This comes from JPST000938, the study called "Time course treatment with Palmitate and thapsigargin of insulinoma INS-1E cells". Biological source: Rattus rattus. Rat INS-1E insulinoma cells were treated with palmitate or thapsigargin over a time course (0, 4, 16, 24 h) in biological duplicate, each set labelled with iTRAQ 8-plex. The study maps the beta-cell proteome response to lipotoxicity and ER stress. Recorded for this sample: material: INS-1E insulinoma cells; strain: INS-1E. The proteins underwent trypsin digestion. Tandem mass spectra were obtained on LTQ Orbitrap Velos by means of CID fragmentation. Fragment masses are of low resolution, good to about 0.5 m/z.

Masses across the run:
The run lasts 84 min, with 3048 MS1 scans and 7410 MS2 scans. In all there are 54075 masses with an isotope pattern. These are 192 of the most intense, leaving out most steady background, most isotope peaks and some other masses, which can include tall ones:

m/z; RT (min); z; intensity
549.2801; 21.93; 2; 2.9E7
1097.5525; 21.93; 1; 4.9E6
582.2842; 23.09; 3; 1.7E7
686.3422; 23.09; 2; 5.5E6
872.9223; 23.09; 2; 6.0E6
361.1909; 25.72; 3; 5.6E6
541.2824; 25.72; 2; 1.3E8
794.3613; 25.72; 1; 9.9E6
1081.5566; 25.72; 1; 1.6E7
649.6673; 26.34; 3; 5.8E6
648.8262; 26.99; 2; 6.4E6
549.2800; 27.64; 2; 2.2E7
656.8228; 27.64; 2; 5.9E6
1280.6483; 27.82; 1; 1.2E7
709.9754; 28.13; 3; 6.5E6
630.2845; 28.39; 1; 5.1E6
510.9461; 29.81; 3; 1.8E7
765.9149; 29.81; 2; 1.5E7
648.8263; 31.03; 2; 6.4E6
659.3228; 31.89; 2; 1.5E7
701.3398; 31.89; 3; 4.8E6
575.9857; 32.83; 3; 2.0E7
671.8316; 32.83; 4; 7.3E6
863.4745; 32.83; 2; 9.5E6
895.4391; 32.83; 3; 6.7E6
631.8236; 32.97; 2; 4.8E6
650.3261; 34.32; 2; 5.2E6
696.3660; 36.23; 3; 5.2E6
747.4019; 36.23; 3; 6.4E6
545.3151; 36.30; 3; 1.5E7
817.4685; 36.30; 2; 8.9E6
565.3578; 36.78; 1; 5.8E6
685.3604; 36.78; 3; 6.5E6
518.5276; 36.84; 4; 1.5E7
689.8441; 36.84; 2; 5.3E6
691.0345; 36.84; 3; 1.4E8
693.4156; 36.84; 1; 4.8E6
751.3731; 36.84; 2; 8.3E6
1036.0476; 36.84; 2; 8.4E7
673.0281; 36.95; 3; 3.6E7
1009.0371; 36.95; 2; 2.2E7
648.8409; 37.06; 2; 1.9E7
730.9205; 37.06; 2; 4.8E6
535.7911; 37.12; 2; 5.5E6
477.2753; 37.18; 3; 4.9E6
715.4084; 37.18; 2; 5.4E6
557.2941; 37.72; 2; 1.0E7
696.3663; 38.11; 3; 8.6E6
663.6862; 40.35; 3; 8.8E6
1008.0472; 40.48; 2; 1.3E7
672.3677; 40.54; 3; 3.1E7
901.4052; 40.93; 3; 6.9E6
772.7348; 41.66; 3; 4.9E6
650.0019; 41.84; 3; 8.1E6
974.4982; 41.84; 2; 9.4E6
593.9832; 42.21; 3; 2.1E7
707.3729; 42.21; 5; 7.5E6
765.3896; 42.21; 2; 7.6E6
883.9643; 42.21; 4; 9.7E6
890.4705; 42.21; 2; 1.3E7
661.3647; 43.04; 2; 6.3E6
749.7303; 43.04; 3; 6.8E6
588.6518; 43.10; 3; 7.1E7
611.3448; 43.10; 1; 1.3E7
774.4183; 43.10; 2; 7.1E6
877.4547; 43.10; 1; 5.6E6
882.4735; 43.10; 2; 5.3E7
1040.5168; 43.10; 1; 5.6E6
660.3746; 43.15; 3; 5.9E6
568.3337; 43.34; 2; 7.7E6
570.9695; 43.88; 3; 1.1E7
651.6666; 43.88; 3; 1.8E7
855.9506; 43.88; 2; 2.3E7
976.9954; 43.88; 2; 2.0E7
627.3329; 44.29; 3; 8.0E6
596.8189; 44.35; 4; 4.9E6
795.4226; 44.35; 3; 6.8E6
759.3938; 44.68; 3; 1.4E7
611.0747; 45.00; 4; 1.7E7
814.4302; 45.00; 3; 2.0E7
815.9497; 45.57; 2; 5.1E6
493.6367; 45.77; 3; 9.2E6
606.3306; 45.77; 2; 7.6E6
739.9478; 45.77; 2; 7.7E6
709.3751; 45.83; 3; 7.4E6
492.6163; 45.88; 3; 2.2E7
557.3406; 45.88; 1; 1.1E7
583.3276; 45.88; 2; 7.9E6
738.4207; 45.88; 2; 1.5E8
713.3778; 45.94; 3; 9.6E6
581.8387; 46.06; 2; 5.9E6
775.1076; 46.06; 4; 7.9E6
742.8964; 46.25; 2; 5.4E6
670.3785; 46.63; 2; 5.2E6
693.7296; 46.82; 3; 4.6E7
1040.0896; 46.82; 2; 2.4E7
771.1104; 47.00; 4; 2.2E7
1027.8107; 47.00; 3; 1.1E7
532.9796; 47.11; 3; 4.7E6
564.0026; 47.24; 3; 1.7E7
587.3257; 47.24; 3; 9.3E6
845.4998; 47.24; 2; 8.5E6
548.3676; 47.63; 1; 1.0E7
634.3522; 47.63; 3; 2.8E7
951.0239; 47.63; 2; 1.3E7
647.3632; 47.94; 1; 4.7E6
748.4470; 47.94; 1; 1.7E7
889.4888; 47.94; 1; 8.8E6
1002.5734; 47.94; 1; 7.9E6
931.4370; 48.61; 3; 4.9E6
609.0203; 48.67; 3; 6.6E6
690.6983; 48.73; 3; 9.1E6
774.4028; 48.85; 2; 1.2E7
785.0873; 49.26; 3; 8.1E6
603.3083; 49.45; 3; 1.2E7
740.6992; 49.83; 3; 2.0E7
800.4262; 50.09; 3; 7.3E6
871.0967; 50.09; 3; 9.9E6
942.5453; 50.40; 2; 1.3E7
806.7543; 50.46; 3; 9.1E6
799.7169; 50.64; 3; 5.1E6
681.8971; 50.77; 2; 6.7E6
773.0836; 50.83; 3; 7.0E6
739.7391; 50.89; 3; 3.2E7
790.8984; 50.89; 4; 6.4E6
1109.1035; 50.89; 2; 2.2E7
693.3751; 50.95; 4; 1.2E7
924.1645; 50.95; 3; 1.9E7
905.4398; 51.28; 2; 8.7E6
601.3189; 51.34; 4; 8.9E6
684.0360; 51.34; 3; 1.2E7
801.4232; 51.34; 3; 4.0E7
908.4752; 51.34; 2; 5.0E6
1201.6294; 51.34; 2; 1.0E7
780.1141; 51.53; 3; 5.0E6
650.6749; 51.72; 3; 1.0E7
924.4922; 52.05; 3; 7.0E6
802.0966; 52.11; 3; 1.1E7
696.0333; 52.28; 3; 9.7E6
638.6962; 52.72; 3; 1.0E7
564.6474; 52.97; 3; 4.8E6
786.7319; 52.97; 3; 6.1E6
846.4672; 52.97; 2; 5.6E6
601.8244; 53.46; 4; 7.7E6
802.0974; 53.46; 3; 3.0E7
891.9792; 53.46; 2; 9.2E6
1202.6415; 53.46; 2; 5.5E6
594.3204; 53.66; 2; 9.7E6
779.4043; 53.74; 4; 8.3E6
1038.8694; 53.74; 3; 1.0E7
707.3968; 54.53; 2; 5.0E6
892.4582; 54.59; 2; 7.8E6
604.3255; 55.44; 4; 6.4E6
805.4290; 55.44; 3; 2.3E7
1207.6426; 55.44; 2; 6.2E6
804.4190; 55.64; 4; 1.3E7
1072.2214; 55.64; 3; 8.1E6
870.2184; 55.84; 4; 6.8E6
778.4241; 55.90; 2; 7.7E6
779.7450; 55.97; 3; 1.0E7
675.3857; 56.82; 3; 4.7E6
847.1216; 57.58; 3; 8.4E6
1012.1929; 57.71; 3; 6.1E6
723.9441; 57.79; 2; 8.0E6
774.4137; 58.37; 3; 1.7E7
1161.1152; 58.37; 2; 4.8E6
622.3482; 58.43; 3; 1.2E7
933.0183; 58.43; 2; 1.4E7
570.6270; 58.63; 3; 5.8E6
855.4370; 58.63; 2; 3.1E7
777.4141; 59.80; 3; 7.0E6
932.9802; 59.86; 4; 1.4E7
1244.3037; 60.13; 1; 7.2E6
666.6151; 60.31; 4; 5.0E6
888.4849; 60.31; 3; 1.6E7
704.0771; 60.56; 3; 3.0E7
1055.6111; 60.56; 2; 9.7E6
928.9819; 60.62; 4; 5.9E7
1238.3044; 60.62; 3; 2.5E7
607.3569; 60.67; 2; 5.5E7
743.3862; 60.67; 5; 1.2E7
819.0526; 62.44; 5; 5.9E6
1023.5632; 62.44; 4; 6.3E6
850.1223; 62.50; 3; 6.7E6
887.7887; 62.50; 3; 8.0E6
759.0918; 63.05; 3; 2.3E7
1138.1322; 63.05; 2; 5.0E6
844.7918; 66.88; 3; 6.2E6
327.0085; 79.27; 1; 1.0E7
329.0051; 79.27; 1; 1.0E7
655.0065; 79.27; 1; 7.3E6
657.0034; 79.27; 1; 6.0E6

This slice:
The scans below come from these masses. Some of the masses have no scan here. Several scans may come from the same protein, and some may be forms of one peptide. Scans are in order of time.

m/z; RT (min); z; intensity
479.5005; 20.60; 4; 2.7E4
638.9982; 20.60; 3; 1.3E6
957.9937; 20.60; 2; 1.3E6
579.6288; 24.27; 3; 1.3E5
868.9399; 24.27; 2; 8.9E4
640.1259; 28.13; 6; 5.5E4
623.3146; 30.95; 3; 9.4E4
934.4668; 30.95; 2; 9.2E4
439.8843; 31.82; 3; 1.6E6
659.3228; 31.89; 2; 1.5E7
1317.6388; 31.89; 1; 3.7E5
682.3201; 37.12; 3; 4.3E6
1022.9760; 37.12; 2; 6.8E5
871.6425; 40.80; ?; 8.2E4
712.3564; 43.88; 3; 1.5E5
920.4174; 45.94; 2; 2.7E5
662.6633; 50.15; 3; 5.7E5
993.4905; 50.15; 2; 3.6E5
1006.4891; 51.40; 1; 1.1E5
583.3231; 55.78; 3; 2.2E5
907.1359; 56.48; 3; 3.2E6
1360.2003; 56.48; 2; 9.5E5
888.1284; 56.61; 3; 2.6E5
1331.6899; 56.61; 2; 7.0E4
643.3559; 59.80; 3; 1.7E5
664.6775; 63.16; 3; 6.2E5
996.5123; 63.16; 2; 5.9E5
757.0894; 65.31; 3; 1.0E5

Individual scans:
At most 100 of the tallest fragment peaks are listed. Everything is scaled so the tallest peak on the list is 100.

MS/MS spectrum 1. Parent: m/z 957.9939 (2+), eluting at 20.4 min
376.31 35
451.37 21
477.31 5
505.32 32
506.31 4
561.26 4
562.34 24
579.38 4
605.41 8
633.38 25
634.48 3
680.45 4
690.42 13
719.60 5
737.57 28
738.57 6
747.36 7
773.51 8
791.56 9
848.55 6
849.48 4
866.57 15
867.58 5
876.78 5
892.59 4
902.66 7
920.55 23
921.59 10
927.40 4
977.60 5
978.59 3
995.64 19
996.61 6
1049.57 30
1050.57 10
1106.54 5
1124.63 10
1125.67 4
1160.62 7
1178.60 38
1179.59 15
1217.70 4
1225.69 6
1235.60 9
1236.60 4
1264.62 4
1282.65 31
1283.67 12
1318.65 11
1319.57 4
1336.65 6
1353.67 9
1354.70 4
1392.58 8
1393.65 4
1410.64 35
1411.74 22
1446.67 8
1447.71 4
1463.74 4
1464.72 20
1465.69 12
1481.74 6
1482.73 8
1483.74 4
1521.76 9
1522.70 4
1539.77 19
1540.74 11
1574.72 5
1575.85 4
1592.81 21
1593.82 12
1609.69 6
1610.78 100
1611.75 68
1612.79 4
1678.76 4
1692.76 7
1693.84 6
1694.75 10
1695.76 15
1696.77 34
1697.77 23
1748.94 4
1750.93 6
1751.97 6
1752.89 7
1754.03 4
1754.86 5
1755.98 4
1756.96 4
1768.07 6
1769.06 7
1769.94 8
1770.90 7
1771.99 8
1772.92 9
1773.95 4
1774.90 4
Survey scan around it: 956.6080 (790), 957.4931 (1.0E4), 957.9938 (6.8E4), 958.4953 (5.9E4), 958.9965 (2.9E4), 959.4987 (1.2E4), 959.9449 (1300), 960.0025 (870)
Peak identities:
y1 451.37
y2 579.38
y3 680.45
y4 737.57
y5 866.57
y6 995.64
y7 1124.63
y8 1225.69
y9 1282.65
y10 1353.67
y11 1410.64
y12 1539.77
b1 376.31
b2 505.32
b3 562.34
b4 633.38
b5 690.42
b6 791.56
b7 920.55
b8 1049.57
b9 1178.60
b10 1235.60
b12 1464.72
y5-18 848.55
y6-18 977.60
y7-18 1106.54
y9-18 1264.62
y12-18 1521.76
b6-18 773.51
b9-18 1160.62
b10-18 1217.70
b11-18 1318.65
b12-18 1446.67
a2 477.31
a4 605.41
a7 892.59
b2 13C 506.31
b4 13C 634.48
y4 13C 738.57
y5 13C 867.58
b7 13C 921.59
y6 13C 996.61
b8 13C 1050.57
y7 13C 1125.67
b9 13C 1179.59
b10 13C 1236.60
y9 13C 1283.67
b11-18 13C 1319.57
y10 13C 1354.70
y11 13C 1411.74
b12 13C 1465.69
y12 13C 1540.74
Proposed peptides:
  [iTRAQ8plex]-AEGAGTEEEGTQK[iTRAQ8plex] (secure, 99%)

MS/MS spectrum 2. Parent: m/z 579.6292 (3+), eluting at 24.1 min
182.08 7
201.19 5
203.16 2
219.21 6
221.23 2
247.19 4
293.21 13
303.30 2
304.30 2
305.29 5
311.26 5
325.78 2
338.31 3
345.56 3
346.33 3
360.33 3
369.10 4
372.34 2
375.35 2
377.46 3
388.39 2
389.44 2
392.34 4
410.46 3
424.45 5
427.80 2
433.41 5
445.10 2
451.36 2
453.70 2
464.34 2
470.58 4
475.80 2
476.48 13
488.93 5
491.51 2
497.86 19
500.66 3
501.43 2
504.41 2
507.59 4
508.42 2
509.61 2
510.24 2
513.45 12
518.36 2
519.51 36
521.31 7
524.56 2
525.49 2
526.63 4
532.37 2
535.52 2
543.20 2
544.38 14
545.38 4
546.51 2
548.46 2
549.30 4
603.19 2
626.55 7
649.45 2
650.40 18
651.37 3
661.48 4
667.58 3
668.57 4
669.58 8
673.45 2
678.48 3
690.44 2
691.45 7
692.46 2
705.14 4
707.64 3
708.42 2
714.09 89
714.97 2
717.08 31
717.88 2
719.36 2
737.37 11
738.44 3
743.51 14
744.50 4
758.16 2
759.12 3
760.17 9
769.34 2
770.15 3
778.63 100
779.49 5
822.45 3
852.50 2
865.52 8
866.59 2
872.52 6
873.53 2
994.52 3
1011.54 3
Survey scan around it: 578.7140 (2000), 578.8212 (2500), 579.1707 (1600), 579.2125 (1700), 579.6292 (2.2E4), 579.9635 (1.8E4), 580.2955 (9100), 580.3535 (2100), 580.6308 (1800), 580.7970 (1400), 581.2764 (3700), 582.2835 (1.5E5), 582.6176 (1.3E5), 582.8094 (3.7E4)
Peak identities:
y1 182.08
y2 311.26
y3 743.51
y4 872.52
y6(2+) 544.38
b1 392.34
b2 521.31
b3 650.40
b4 737.37
b5 865.52
b6 994.52
b6(2+) 497.86
b7(2+) 714.09
b8(2+) 778.63
y2-18 293.21
b3 13C 651.37
b4 13C 738.44
y3 13C 744.50
b5 13C 866.59
y4 13C 873.53
Proposed peptides:
  [iTRAQ8plex]-SEESQEK[iTRAQ8plex]EY (secure, 99%)

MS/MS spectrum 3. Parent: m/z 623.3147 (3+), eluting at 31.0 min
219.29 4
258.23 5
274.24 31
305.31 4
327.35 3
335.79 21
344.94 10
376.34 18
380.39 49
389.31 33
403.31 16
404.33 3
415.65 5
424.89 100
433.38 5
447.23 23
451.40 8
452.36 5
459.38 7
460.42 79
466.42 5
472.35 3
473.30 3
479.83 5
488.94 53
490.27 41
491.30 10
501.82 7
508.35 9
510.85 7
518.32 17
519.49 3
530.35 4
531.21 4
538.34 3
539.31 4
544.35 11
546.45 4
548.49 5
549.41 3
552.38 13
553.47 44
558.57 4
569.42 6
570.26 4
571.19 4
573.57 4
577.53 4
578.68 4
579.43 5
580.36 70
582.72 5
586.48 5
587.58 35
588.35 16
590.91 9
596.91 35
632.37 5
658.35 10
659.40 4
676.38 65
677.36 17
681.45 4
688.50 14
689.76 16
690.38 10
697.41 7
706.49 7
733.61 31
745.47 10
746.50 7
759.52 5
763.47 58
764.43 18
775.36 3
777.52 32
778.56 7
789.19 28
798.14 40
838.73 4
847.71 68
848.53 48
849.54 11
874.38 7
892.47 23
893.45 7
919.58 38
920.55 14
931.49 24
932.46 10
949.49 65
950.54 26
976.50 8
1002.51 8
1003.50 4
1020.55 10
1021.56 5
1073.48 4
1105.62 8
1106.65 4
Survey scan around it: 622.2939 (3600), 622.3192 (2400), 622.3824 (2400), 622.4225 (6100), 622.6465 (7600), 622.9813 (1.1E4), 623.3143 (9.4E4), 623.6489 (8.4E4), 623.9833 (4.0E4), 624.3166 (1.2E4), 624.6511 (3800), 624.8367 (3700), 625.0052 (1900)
Peak identities:
y2 274.24
y3 403.31
y4 490.27
y6 676.38
y7 763.47
y8 892.47
y9 949.49
y10 1020.55
y10(2+) 510.85
y11(2+) 546.45
b1 376.34
b3 518.32
b5 706.49
b6 777.52
b8 919.58
b8(2+) 460.42
b9 976.50
b9(2+) 488.94
b10 1105.62
b10(2+) 553.47
b11(2+) 596.91
b12(2+) 632.37
b13(2+) 689.76
b14(2+) 733.61
b15(2+) 798.14
b16(2+) 847.71
y4-18 472.35
y4-17 473.30
y6-18 658.35
y7-18 745.47
y9-18 931.49
y10-18 1002.51
b5-18 688.50
b6-18 759.52
b10-18(2+) 544.35
b15-18(2+) 789.19
y3 13C 404.33
y4 13C 491.30
b3 13C 519.49
y6 13C 677.36
y7 13C 764.43
b6 13C 778.56
y8 13C 893.45
b8 13C 920.55
y9-18 13C 932.46
y9 13C 950.54
y10 13C 1021.56
b10 13C 1106.65
Proposed peptides:
  [iTRAQ8plex]-AAATSAAAGESADSEVR (secure, 99%)

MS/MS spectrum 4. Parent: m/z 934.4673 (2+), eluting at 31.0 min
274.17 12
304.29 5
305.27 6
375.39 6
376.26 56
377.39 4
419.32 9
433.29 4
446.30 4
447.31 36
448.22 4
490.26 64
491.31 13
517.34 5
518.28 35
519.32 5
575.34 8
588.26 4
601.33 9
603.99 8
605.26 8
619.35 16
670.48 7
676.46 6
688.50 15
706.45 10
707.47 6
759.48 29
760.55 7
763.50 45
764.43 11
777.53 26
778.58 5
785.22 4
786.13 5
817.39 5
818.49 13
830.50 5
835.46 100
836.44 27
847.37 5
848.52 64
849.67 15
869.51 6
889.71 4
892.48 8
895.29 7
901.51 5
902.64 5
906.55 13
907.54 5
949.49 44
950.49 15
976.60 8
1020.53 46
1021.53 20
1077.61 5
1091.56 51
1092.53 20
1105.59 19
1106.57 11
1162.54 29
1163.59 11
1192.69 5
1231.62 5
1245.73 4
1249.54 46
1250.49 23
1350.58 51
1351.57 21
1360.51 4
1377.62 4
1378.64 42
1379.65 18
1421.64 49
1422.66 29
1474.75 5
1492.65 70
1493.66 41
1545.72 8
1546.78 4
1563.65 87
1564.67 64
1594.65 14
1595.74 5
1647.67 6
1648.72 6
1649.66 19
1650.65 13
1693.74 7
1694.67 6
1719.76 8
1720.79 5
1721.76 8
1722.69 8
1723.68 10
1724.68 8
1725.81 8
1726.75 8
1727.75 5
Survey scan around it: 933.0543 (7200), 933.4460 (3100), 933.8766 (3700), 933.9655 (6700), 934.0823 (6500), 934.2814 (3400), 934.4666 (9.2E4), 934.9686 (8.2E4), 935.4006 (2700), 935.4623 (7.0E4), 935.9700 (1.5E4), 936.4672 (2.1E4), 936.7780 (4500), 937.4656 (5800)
Same neutral mass as scan 3, at another charge and at about the same time. The peaks in common include that scan's b10, y2, y4, y6, y7, y8, y9 and y10.
Peak identities:
y2 274.17
y4 490.26
y5 605.26
y6 676.46
y7 763.50
y8 892.48
y9 949.49
y10 1020.53
y11 1091.56
y12 1162.54
y13 1249.54
y14 1350.58
y15 1421.64
y16 1492.65
b1 376.26
b2 447.31
b3 518.28
b4 619.35
b5 706.45
b6 777.53
b7 848.52
b9 976.60
b10 1105.59
b11 1192.69
b13 1378.64
b15 1594.65
b16 1693.74
y5-17 588.26
y13-18 1231.62
y16-18 1474.75
b4-18 601.33
b5-18 688.50
b6-18 759.48
b7-18 830.50
b8-18 901.51
b12-18 1245.73
a2 419.32
a10 1077.61
b1 13C 377.39
b2 13C 448.22
y4 13C 491.31
b3 13C 519.32
b5 13C 707.47
b6-18 13C 760.55
y7 13C 764.43
b6 13C 778.58
b7 13C 849.67
y9 13C 950.49
y10 13C 1021.53
y11 13C 1092.53
b10 13C 1106.57
y12 13C 1163.59
y13 13C 1250.49
y14 13C 1351.57
b13 13C 1379.65
y15 13C 1422.66
y16 13C 1493.66
b15 13C 1595.74
b16 13C 1694.67
Proposed peptides:
  [iTRAQ8plex]-AAATSAAAGESADSEVR (secure, 99%)

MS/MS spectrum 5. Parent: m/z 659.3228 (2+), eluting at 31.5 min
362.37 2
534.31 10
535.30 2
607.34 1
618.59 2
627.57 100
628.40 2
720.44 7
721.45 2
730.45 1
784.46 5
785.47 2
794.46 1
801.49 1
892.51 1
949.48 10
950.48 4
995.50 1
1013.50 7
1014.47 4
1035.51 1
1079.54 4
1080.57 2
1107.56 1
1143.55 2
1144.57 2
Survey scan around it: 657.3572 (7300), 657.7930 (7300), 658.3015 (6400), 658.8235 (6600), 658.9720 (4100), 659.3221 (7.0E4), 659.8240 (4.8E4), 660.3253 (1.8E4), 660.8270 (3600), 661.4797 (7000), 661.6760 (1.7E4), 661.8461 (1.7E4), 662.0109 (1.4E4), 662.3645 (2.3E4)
Peak identities:
y6 784.46
b3 534.31
b5 794.46
b8 1143.55
b3 13C 535.30
y6 13C 785.47
b8 13C 1144.57
Proposed peptides:
  [iTRAQ8plex]-GGDLM[Oxidation]AYDR (probable, 90%)

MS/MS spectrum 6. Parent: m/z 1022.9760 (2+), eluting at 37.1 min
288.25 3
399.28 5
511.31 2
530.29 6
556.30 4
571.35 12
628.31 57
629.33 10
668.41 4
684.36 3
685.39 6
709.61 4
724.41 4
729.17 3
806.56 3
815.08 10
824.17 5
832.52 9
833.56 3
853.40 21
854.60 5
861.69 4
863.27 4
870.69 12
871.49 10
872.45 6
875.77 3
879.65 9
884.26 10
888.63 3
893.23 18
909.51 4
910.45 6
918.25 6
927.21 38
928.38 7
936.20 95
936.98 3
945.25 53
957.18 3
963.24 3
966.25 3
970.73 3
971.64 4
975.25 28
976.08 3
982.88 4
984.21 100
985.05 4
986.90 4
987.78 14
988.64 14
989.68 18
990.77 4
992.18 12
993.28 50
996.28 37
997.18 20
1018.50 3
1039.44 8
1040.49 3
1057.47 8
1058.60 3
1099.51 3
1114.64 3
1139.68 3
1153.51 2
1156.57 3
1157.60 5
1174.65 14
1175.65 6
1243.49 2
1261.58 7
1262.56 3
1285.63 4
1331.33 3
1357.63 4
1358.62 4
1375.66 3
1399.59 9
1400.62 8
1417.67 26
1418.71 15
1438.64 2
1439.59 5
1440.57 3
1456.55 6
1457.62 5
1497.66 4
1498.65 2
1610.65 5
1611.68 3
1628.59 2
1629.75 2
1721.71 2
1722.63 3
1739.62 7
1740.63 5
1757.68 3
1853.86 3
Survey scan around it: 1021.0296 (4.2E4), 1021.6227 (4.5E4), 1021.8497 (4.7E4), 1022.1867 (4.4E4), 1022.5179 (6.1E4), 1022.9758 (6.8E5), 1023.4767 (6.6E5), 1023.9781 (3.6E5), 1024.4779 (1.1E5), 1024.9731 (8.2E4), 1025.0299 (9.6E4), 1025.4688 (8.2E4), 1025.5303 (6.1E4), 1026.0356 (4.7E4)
Peak identities:
y2 288.25
y5 571.35
y7 832.52
y8 988.64
y10 1174.65
y13 1417.67
b6 628.31
b10 928.38
b11 1057.47
b17 1757.68
b17(2+) 879.65
b18(2+) 936.20
y8-17 971.64
y9-18 1099.51
y10-18 1156.57
y10-17 1157.60
y11-18 1285.63
y17-18(2+) 893.23
b8-18 724.41
b9-18 853.40
b10-18 910.45
b11-18 1039.44
b16-18 1610.65
b18-17 1853.86
b16(2+) or y16-18(2+) 815.08
b6 13C 629.33
y7 13C 833.56
b11 13C 1058.60
y10 13C 1175.65
y13 13C 1418.71
Proposed peptides:
  [Acetyl]-AERGGDGGEGERFNPGELR (secure, 99%)

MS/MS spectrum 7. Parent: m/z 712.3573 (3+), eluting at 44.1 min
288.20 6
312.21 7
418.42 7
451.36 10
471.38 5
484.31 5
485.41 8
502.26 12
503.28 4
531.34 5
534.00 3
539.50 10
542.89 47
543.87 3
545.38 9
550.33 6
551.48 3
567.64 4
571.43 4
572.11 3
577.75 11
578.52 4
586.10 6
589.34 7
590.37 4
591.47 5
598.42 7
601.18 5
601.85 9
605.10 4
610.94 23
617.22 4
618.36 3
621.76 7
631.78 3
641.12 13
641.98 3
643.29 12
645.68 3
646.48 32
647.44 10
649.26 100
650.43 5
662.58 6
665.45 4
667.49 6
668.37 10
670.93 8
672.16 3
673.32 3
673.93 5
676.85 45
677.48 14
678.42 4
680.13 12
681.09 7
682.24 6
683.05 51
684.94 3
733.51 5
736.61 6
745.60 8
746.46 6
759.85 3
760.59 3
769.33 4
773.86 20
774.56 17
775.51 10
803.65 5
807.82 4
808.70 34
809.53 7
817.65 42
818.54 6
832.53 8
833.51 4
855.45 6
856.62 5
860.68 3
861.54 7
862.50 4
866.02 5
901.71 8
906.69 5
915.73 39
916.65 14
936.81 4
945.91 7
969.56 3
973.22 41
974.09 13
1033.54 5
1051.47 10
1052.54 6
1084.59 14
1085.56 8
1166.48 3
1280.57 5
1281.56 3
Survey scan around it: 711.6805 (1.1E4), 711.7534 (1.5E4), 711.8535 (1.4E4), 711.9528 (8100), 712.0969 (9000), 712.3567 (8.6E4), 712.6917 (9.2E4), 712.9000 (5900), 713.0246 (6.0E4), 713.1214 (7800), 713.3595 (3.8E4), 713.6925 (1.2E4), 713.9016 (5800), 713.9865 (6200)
Peak identities:
y5 502.26
y6 589.34
y8 855.45
y10 1051.47
y11 1166.48
y14(2+) 745.60
b1 418.42
b2 531.34
b3 646.48
b5 832.53
b6 969.56
b6(2+) 485.41
b7 1084.59
b7(2+) 542.89
b9 1280.57
b9(2+) 641.12
b11(2+) 773.86
b12(2+) 817.65
b12(3+) 545.38
b13(3+) 577.75
b14(2+) 915.73
b14(3+) 610.94
b15(2+) 973.22
b15(3+) 649.26
b16(3+) 683.05
b12-18(2+) 808.70
y12-18(2+) or b15-18(3+) 643.29
y5 13C 503.28
b3 13C 647.44
b5 13C 833.51
y10 13C 1052.54
b7 13C 1085.56
b9 13C 1281.56
Proposed peptides:
  [iTRAQ8plex]-LLDEGHDPVHESPVDTA (secure, 99%)

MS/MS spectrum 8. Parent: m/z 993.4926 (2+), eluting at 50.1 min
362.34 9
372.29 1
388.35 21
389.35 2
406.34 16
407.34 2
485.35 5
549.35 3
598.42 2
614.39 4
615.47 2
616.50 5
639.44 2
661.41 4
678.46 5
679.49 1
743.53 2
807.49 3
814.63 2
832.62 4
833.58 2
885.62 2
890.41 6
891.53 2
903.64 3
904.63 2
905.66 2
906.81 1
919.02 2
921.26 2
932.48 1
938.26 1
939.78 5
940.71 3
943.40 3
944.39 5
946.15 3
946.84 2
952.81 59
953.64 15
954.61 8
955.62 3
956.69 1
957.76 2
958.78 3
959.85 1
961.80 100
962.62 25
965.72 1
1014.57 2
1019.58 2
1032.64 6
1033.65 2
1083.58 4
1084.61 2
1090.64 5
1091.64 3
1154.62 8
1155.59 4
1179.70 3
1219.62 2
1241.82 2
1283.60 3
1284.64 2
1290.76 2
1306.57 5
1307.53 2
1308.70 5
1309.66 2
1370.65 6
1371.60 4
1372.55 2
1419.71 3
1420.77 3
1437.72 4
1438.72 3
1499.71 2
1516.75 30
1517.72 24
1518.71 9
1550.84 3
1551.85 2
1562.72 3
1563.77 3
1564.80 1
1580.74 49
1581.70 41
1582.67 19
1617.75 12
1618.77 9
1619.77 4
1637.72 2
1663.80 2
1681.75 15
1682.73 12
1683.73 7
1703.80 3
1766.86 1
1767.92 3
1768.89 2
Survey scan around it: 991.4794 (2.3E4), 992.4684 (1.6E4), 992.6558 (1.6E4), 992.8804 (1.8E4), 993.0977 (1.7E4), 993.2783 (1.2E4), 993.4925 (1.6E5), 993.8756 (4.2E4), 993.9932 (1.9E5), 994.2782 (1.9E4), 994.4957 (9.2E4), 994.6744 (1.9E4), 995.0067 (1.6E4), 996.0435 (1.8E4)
Peak identities:
y4 549.35
y5 678.46
y6 807.49
y8 1083.58
y9 1154.62
y10 1283.60
y11 1370.65
y13 1580.74
b1 406.34
b3 616.50
b5 832.62
b6 903.64
b7 1032.64
b8 1179.70
b9 1308.70
b10 1437.72
b11 1550.84
y5-17 661.41
y13-18 1562.72
b2-18 485.35
b5-18 814.63
b7-18 1014.57
b9-18 1290.76
b10-18 1419.71
b1 13C 407.34
y5 13C 679.49
b5 13C 833.58
b6 13C 904.63
b7 13C 1033.65
y8 13C 1084.61
y9 13C 1155.59
y10 13C 1284.64
b9 13C 1309.66
y11 13C 1371.60
b10-18 13C 1420.77
b10 13C 1438.72
b11 13C 1551.85
y13 13C 1581.70
Proposed peptides:
  [iTRAQ8plex]-TPLSEAEFEEIM[Oxidation]NR (secure, 99%)

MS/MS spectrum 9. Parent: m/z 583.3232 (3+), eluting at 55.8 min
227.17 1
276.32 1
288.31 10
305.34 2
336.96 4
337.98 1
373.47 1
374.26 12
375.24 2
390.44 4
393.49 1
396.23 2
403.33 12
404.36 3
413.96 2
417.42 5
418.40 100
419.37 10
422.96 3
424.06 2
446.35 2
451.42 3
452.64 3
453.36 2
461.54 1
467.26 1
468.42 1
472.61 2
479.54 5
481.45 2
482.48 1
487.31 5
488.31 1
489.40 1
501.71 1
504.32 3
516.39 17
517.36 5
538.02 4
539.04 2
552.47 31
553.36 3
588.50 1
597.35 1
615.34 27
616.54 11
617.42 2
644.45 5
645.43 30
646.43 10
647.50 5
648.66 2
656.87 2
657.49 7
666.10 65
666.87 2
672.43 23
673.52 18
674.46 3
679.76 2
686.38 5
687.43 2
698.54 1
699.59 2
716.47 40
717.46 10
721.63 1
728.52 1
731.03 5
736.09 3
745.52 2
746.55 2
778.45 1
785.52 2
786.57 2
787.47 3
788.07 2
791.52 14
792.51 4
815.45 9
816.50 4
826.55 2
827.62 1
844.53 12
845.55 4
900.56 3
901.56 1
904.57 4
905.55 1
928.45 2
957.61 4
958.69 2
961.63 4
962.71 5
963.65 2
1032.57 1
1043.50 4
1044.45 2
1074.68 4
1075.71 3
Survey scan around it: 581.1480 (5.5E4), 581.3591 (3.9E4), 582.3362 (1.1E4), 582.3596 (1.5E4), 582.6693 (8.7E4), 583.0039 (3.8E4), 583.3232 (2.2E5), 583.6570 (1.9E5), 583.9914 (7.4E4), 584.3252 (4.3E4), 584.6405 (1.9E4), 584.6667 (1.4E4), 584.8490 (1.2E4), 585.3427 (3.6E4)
Peak identities:
y2 288.31
y3 403.33
y4 516.39
y5 645.43
y6 716.47
y7 844.53
y7(2+) 422.96
y8 957.61
y8(2+) 479.54
y11(2+) 666.10
b1 418.40
b3 644.45
b4 791.52
b5 904.57
b7(2+) 552.47
b10(2+) 731.03
b11(2+) 787.47
a1 390.44
y3 13C 404.36
b1 13C 419.37
y4 13C 517.36
y5 13C 646.43
y6 13C 717.46
b4 13C 792.51
y7 13C 845.55
b5 13C 905.55
y8 13C 958.69
Proposed peptides:
  [iTRAQ8plex]-IPEM[Oxidation]LQAEIDLR (secure, 99%)

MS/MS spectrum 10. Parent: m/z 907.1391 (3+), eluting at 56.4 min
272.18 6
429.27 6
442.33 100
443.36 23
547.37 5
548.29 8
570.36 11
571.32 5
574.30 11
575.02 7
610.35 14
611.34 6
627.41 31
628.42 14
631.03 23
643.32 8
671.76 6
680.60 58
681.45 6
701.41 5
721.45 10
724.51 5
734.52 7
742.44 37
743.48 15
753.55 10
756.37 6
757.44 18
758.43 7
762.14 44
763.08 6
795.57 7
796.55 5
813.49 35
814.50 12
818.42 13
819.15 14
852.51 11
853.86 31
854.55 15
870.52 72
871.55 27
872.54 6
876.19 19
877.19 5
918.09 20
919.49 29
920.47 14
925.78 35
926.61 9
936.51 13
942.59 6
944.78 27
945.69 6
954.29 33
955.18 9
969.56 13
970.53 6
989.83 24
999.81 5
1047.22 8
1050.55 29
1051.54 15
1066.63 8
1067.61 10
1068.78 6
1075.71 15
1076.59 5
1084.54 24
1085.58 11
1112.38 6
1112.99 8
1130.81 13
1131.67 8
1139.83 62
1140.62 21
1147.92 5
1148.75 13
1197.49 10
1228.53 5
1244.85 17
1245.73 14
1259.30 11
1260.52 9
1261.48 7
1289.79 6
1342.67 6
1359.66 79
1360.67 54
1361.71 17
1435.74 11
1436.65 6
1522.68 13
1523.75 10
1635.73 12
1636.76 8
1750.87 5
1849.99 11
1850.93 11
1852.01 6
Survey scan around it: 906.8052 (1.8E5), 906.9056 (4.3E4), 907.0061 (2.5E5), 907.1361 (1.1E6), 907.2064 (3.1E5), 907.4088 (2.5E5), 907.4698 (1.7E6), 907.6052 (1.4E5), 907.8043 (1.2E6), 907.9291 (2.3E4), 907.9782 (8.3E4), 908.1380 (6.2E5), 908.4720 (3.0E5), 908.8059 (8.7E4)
Peak identities:
y4 442.33
y5 570.36
y6 627.41
y7 742.44
y8 813.49
y9 870.52
y10 969.56
y11 1084.54
b3 547.37
b5 721.45
b7 936.51
b8 1050.55
b9(2+) 574.30
b10(2+) 631.03
b11 1359.66
b12 1522.68
b12(2+) 762.14
b13(2+) 818.42
b14 1750.87
b14(2+) 876.19
b15 1849.99
b15(2+) 925.78
b16(2+) 954.29
b17(2+) 989.83
b18(2+) 1047.22
b19(2+) 1075.71
b20(2+) 1139.83
b22(2+) 1244.85
y6-17 610.35
y7-18 724.51
y9-18 852.51
b7-17 919.49
b20-18(2+) 1130.81
b11(2+) or y13(2+) 680.60
y4 13C 443.36
y5 13C 571.32
y6-17 13C 611.34
y6 13C 628.42
y7 13C 743.48
y8 13C 814.50
y9 13C 871.55
b7-17 13C 920.47
y10 13C 970.53
b8 13C 1051.54
y11 13C 1085.58
b12 13C 1523.75
b15 13C 1850.93
Proposed peptides:
  [iTRAQ8plex]-GANSSSQNPLVYLDVGADGQPLGR (secure, 99%)

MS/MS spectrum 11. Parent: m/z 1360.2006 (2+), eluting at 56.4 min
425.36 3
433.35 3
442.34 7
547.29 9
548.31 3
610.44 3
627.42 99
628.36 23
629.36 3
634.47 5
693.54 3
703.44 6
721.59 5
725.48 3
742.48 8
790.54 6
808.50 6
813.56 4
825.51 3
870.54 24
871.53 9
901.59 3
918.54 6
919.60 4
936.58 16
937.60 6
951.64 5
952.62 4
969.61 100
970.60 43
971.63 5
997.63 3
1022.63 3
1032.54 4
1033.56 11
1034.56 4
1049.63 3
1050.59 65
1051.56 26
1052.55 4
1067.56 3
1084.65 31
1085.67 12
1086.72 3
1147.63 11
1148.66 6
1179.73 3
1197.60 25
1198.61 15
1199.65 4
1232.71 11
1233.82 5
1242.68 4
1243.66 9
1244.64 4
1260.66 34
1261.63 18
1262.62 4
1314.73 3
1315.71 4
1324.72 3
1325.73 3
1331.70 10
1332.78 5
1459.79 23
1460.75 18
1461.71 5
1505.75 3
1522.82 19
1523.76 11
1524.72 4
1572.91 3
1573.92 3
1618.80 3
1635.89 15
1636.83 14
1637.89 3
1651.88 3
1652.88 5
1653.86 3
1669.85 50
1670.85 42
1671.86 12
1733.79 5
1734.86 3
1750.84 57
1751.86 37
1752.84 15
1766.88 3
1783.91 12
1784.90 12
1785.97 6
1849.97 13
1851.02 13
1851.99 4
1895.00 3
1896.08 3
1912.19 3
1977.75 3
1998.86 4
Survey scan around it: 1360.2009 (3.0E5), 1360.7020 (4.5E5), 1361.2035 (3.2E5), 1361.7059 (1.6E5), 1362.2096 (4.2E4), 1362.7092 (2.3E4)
The same neutral mass as scan 10, in a different charge state and at about the same time. The peaks in common include that scan's b15, y4, y6, y7, y8, y9, y10 and y11.
Peak identities:
y4 442.34
y6 627.42
y7 742.48
y8 813.56
y9 870.54
y10 969.61
y11 1084.65
y12 1197.60
y14 1459.79
y15 1572.91
y16 1669.85
y17 1783.91
b2 433.35
b3 547.29
b4 634.47
b6 808.50
b7 936.58
b8 1050.59
b9 1147.63
b10 1260.66
b12 1522.82
b13 1635.89
b14 1750.84
b15 1849.97
y4-17 425.36
y6-17 610.44
y7-17 725.48
y11-17 1067.56
y16-18 1651.88
y16-17 1652.88
y17-17 1766.88
y18-17 1895.00
b5-18 703.44
b6-18 790.54
b7-18 918.54
b8-18 1032.54
b8-17 1033.56
b10-18 1242.68
b10-17 1243.66
b12-17 1505.75
b13-17 1618.80
a5 693.54
a8 1022.63
a10 1232.71
a11 1331.70
b3 13C 548.31
y6 13C 628.36
y9 13C 871.53
b7 13C 937.60
y10 13C 970.60
b8-17 13C 1034.56
b8 13C 1051.56
y11 13C 1085.67
b9 13C 1148.66
y12 13C 1198.61
b10-17 13C 1244.64
b10 13C 1261.63
y14 13C 1460.75
b12 13C 1523.76
y15 13C 1573.92
b13 13C 1636.83
y16-17 13C 1653.86
y16 13C 1670.85
b14 13C 1751.86
y17 13C 1784.90
b15 13C 1851.02
y18-17 13C 1896.08
Proposed peptides:
  [iTRAQ8plex]-GANSSSQNPLVYLDVGADGQPLGR (secure, 99%)

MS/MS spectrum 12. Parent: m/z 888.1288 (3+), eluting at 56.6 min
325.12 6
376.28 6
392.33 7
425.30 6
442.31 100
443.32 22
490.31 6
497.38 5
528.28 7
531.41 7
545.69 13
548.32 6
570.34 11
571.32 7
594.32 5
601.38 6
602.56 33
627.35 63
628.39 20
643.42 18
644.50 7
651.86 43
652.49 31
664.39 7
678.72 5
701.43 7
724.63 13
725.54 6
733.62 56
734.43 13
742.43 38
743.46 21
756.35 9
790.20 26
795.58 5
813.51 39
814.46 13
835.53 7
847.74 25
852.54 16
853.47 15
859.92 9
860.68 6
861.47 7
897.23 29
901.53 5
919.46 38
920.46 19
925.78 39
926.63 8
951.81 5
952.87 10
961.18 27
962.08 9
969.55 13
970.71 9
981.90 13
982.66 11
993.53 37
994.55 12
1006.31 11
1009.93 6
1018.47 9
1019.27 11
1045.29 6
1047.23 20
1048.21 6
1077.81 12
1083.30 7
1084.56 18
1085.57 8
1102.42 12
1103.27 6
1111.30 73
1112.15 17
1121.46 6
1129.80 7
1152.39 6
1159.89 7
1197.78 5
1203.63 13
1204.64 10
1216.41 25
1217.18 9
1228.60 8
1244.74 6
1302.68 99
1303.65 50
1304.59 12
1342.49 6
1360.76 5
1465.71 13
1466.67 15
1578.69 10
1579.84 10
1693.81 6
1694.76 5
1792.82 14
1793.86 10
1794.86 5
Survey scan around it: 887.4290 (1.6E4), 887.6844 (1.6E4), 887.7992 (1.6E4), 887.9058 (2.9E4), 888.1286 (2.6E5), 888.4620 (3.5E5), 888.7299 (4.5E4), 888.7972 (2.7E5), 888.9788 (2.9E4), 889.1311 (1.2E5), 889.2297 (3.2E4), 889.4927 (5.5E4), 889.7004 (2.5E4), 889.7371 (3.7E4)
Against scan 11, this peptide measures about 57.02 Da lighter. Shared peaks include scan 11's y4, y6, y7, y8, y10, y11 and y12. Shifted by that mass: scan 11's b2 to 376.28 (b1 here), b3 to 490.31 (b2 here), b8 to 993.53 (b7 here), b10 to 1203.63 (b9 here), b12 to 1465.71 (b11 here).
Peak identities:
y4 442.31
y5 570.34
y6 627.35
y7 742.43
y8 813.51
y10 969.55
y11 1084.56
y12 1197.78
y13 1360.76
y16(2+) 835.53
b1 376.28
b2 490.31
b4 664.39
b7 993.53
b9 1203.63
b9(2+) 602.56
b10 1302.68
b10(2+) 651.86
b11 1465.71
b11(2+) 733.62
b12(2+) 790.20
b13 1693.81
b13(2+) 847.74
b14 1792.82
b14(2+) 897.23
b15(2+) 925.78
b16(2+) 961.18
b17(2+) 1018.47
b18(2+) 1047.23
b19(2+) 1111.30
b21(2+) 1216.41
b22(2+) 1244.74
y4-17 425.30
y9-18 852.54
b6-18 861.47
b11-18(2+) 724.63
y4 13C 443.32
y6 13C 628.39
y7 13C 743.46
y8 13C 814.46
y10 13C 970.71
b7 13C 994.55
y11 13C 1085.57
b9 13C 1204.64
b10 13C 1303.65
b13 13C 1694.76
b14 13C 1793.86
Proposed peptides:
  [iTRAQ8plex]-ANSSSQNPLVYLDVGADGQPLGR (secure, 99%)

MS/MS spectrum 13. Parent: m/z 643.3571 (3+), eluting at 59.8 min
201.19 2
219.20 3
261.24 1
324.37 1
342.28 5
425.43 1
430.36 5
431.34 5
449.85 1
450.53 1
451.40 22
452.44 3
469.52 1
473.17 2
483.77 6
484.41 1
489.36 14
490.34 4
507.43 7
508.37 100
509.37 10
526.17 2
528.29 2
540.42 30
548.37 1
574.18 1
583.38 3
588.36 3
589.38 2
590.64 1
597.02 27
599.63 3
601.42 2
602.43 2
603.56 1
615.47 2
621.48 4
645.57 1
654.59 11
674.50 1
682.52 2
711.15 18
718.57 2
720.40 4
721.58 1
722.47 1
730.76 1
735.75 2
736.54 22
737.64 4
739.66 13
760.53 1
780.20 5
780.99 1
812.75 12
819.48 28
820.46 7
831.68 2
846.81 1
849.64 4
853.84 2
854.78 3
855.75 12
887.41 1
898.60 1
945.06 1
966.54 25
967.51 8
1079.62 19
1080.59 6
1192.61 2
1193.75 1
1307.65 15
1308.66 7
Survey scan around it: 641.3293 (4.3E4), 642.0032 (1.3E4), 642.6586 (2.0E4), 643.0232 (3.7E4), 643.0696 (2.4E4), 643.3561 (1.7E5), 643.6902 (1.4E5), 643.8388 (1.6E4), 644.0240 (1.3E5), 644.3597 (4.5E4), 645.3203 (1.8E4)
Peak identities:
y1 451.40
y3 720.40
y4 849.64
y8 1307.65
y8(2+) 654.59
b2 621.48
b6 1079.62
b6(2+) 540.42
b9(2+) 739.66
y7-18(2+) 588.36
y1 13C 452.44
y3 13C 721.58
b6 13C 1080.59
y8 13C 1308.66
Proposed peptides:
  [iTRAQ8plex]-RC[Carbamidomethyl]NENTELRK[iTRAQ8plex] (probable, 90%)

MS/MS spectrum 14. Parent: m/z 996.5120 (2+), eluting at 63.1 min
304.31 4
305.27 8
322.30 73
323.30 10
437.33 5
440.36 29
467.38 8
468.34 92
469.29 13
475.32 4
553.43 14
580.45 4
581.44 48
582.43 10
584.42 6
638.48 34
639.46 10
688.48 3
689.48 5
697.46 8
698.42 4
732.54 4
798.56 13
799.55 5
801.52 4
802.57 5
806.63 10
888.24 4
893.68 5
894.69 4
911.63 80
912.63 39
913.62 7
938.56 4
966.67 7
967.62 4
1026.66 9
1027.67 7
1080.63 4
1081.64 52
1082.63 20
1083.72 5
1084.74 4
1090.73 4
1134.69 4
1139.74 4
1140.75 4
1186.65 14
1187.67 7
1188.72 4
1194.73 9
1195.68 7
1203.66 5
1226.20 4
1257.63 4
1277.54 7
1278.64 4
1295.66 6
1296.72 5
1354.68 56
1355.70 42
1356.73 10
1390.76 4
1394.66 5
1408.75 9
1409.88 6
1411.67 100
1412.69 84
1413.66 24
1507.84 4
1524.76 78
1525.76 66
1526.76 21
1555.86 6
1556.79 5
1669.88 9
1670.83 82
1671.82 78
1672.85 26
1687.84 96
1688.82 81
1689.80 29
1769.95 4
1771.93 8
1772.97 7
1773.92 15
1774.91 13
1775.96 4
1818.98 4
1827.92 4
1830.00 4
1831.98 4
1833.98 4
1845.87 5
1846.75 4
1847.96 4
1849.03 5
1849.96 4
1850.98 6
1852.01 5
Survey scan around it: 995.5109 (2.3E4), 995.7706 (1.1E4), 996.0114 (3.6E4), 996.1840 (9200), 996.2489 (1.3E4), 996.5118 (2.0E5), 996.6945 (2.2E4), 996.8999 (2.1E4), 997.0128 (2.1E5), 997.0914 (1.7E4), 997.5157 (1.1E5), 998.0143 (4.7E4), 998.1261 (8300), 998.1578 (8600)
Peak identities:
y2 322.30
y3 437.33
y4 584.42
y5 697.46
y6 798.56
y7 911.63
y8 1026.66
y9 1186.65
y10 1257.63
y11 1354.68
y12 1411.67
y13 1524.76
b1 468.34
b2 581.44
b3 638.48
b5 806.63
b6 966.67
b7 1081.64
b8 1194.73
b9 1295.66
b10 1408.75
b11 1555.86
b12 1670.83
y2-18 304.31
y2-17 305.27
y12-17 1394.66
y13-17 1507.84
b10-18 1390.76
a1 440.36
a2 553.43
a6 938.56
b1 13C 469.29
b2 13C 582.43
b3 13C 639.46
y5 13C 698.42
y6 13C 799.55
y7 13C 912.63
b6 13C 967.62
y8 13C 1027.67
b7 13C 1082.63
y9 13C 1187.67
b8 13C 1195.68
b9 13C 1296.72
y11 13C 1355.70
b10 13C 1409.88
y12 13C 1412.69
y13 13C 1525.76
b11 13C 1556.79
b12 13C 1671.82
Proposed peptides:
  [iTRAQ8plex]-YLGPAC[Carbamidomethyl]DLTLFDFR (secure, 99%)

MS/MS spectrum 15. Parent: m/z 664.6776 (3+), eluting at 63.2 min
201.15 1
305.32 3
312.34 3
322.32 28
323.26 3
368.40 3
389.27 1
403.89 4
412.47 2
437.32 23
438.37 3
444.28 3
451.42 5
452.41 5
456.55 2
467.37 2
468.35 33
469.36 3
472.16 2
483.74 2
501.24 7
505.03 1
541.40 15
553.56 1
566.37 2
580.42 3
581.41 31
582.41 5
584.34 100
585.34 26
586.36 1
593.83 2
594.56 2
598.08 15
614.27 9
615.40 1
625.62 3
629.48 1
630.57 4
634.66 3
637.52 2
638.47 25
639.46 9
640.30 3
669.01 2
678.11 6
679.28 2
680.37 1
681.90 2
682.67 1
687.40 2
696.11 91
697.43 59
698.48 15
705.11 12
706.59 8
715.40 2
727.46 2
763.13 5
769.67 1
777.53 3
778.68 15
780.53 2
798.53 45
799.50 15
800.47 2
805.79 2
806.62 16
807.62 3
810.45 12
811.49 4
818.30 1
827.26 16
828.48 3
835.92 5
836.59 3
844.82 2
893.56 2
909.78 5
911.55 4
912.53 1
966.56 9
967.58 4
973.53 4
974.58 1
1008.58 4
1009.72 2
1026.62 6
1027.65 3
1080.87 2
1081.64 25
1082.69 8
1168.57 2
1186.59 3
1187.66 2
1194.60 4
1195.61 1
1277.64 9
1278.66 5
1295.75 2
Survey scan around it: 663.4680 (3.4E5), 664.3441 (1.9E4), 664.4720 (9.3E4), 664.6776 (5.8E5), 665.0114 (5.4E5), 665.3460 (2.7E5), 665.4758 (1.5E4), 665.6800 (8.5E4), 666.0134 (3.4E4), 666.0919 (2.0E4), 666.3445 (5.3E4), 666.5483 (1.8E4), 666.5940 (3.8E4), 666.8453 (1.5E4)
The same neutral mass as scan 14, at another charge and at about the same time. Shared peaks include that scan's y2, y3, y4, y5, y6, y7, y8 and y9.
Peak identities:
y2 322.32
y3 437.32
y4 584.34
y5 697.43
y6 798.53
y7 911.55
y8 1026.62
y9 1186.59
y9(2+) 593.83
y11(2+) 678.11
y12(2+) 706.59
y13(2+) 763.13
b1 468.35
b2 581.41
b3 638.47
b5 806.62
b6 966.56
b7 1081.64
b7(2+) 541.40
b8 1194.60
b8(2+) 598.08
b9 1295.75
b10(2+) 705.11
b11(2+) 778.68
y2-17 305.32
y8-18 1008.58
b9-18 1277.64
b10-18(2+) 696.11
b12-18(2+) 827.26
y3 13C 438.37
b1 13C 469.36
b2 13C 582.41
y4 13C 585.34
b3 13C 639.46
y5 13C 698.48
y6 13C 799.50
b5 13C 807.62
y7 13C 912.53
b6 13C 967.58
y8-18 13C 1009.72
y8 13C 1027.65
b7 13C 1082.69
y9 13C 1187.66
b8 13C 1195.61
b9-18 13C 1278.66
Proposed peptides:
  [iTRAQ8plex]-YLGPAC[Carbamidomethyl]DLTLFDFR (secure, 99%)

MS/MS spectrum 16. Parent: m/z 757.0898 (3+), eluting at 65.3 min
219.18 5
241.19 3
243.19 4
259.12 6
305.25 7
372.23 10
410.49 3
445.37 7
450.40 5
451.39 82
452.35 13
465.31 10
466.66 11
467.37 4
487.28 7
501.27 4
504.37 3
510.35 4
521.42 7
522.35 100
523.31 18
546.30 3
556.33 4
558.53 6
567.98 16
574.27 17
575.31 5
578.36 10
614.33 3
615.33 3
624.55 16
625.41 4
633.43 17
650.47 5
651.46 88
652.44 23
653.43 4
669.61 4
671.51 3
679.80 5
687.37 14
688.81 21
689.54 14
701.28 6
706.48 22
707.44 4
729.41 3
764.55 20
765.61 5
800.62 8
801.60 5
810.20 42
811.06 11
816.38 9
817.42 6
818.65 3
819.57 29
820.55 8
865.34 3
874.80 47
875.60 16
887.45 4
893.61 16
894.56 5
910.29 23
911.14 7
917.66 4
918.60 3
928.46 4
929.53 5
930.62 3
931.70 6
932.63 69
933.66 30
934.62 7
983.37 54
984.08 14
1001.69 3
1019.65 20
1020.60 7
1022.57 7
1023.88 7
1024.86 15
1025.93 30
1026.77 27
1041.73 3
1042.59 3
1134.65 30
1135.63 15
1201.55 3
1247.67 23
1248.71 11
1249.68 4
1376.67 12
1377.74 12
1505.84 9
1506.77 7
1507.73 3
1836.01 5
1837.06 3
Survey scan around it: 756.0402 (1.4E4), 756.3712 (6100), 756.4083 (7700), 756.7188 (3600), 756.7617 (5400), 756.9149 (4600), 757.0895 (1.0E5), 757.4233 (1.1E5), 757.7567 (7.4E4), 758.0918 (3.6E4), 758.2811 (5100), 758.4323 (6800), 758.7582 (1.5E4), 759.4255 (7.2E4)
Peak identities:
y1 451.39
y2 522.35
y3 651.46
y4 764.55
y5 893.61
y6 1022.57
y9(2+) 669.61
b1 465.31
b2 578.36
b3 706.48
b4 819.57
b5 932.63
b6 1019.65
b7 1134.65
b7(2+) 567.98
b8 1247.67
b8(2+) 624.55
b9 1376.67
b9(2+) 688.81
b10 1505.84
b11(2+) 810.20
b12(2+) 874.80
b13(2+) 910.29
y2-18 504.37
y3-18 633.43
b6-18 1001.69
y1 13C 452.35
y2 13C 523.31
y3 13C 652.44
b3 13C 707.44
y4 13C 765.61
b4 13C 820.55
y5 13C 894.56
b5 13C 933.66
b6 13C 1020.60
b8 13C 1248.71
b9 13C 1377.74
b10 13C 1506.77
Proposed peptides:
  [iTRAQ8plex]-C[Carbamidomethyl]LQLLSDLEELEAK[iTRAQ8plex] (secure, 99%)

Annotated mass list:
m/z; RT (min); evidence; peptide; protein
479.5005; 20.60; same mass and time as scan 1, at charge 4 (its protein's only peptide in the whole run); [iTRAQ8plex]-AEGAGTEEEGTQK[iTRAQ8plex]; Basp1 (rests on one peptide)
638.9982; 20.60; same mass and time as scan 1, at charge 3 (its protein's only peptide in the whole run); [iTRAQ8plex]-AEGAGTEEEGTQK[iTRAQ8plex]; Basp1 (rests on one peptide)
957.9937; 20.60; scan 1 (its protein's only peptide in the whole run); [iTRAQ8plex]-AEGAGTEEEGTQK[iTRAQ8plex]; Basp1 (rests on one peptide)
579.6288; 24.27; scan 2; [iTRAQ8plex]-SEESQEK[iTRAQ8plex]EY; Chgb
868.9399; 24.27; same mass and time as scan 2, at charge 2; [iTRAQ8plex]-SEESQEK[iTRAQ8plex]EY; Chgb
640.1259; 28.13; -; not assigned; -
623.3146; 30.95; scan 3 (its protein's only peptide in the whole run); [iTRAQ8plex]-AAATSAAAGESADSEVR; Pank2 (rests on one peptide)
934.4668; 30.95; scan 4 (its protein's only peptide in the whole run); [iTRAQ8plex]-AAATSAAAGESADSEVR; Pank2 (rests on one peptide)
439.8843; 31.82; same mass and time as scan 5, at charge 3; [iTRAQ8plex]-GGDLM[Oxidation]AYDR; Hnrnpk
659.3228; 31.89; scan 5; [iTRAQ8plex]-GGDLM[Oxidation]AYDR; Hnrnpk
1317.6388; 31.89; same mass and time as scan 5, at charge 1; [iTRAQ8plex]-GGDLM[Oxidation]AYDR; Hnrnpk
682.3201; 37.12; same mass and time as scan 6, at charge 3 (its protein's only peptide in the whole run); [Acetyl]-AERGGDGGEGERFNPGELR; Tcerg1 (rests on one peptide)
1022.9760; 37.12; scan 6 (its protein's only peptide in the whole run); [Acetyl]-AERGGDGGEGERFNPGELR; Tcerg1 (rests on one peptide)
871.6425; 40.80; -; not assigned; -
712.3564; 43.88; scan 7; [iTRAQ8plex]-LLDEGHDPVHESPVDTA; Chgb
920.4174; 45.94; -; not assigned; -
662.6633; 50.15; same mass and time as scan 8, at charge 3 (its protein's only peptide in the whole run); [iTRAQ8plex]-TPLSEAEFEEIM[Oxidation]NR; Cpsf6 (rests on one peptide)
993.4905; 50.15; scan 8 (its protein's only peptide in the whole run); [iTRAQ8plex]-TPLSEAEFEEIM[Oxidation]NR; Cpsf6 (rests on one peptide)
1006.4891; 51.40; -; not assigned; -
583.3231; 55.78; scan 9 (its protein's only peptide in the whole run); [iTRAQ8plex]-IPEM[Oxidation]LQAEIDLR; Arhgef11 (rests on one peptide)
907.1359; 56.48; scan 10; [iTRAQ8plex]-GANSSSQNPLVYLDVGADGQPLGR; Ppif
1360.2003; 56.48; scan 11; [iTRAQ8plex]-GANSSSQNPLVYLDVGADGQPLGR; Ppif
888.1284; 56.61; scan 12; [iTRAQ8plex]-ANSSSQNPLVYLDVGADGQPLGR; Ppif
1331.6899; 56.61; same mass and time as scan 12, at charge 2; [iTRAQ8plex]-ANSSSQNPLVYLDVGADGQPLGR; Ppif
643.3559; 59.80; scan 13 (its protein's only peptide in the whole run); [iTRAQ8plex]-RC[Carbamidomethyl]NENTELRK[iTRAQ8plex]; Cbfa2t2 (rests on one peptide)
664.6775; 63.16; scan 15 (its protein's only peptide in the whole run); [iTRAQ8plex]-YLGPAC[Carbamidomethyl]DLTLFDFR; Cfap53 (rests on one peptide)
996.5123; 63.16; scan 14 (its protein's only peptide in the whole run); [iTRAQ8plex]-YLGPAC[Carbamidomethyl]DLTLFDFR; Cfap53 (rests on one peptide)
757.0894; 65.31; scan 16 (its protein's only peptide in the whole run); [iTRAQ8plex]-C[Carbamidomethyl]LQLLSDLEELEAK[iTRAQ8plex]; Ccdc115 (rests on one peptide)

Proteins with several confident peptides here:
- Scans 2 and 7: 2 peptides of Secretogranin-1 (Chgb, O35314, Rattus norvegicus). These scans cover residues 372-380 and 435-451 of its 675 residues.
- Scans 10, 11 and 12: 2 peptides of Peptidyl-prolyl cis-trans isomerase F, mitochondrial (Ppif, P29117, Rattus norvegicus). These scans cover residues 37-60 of its 206 residues.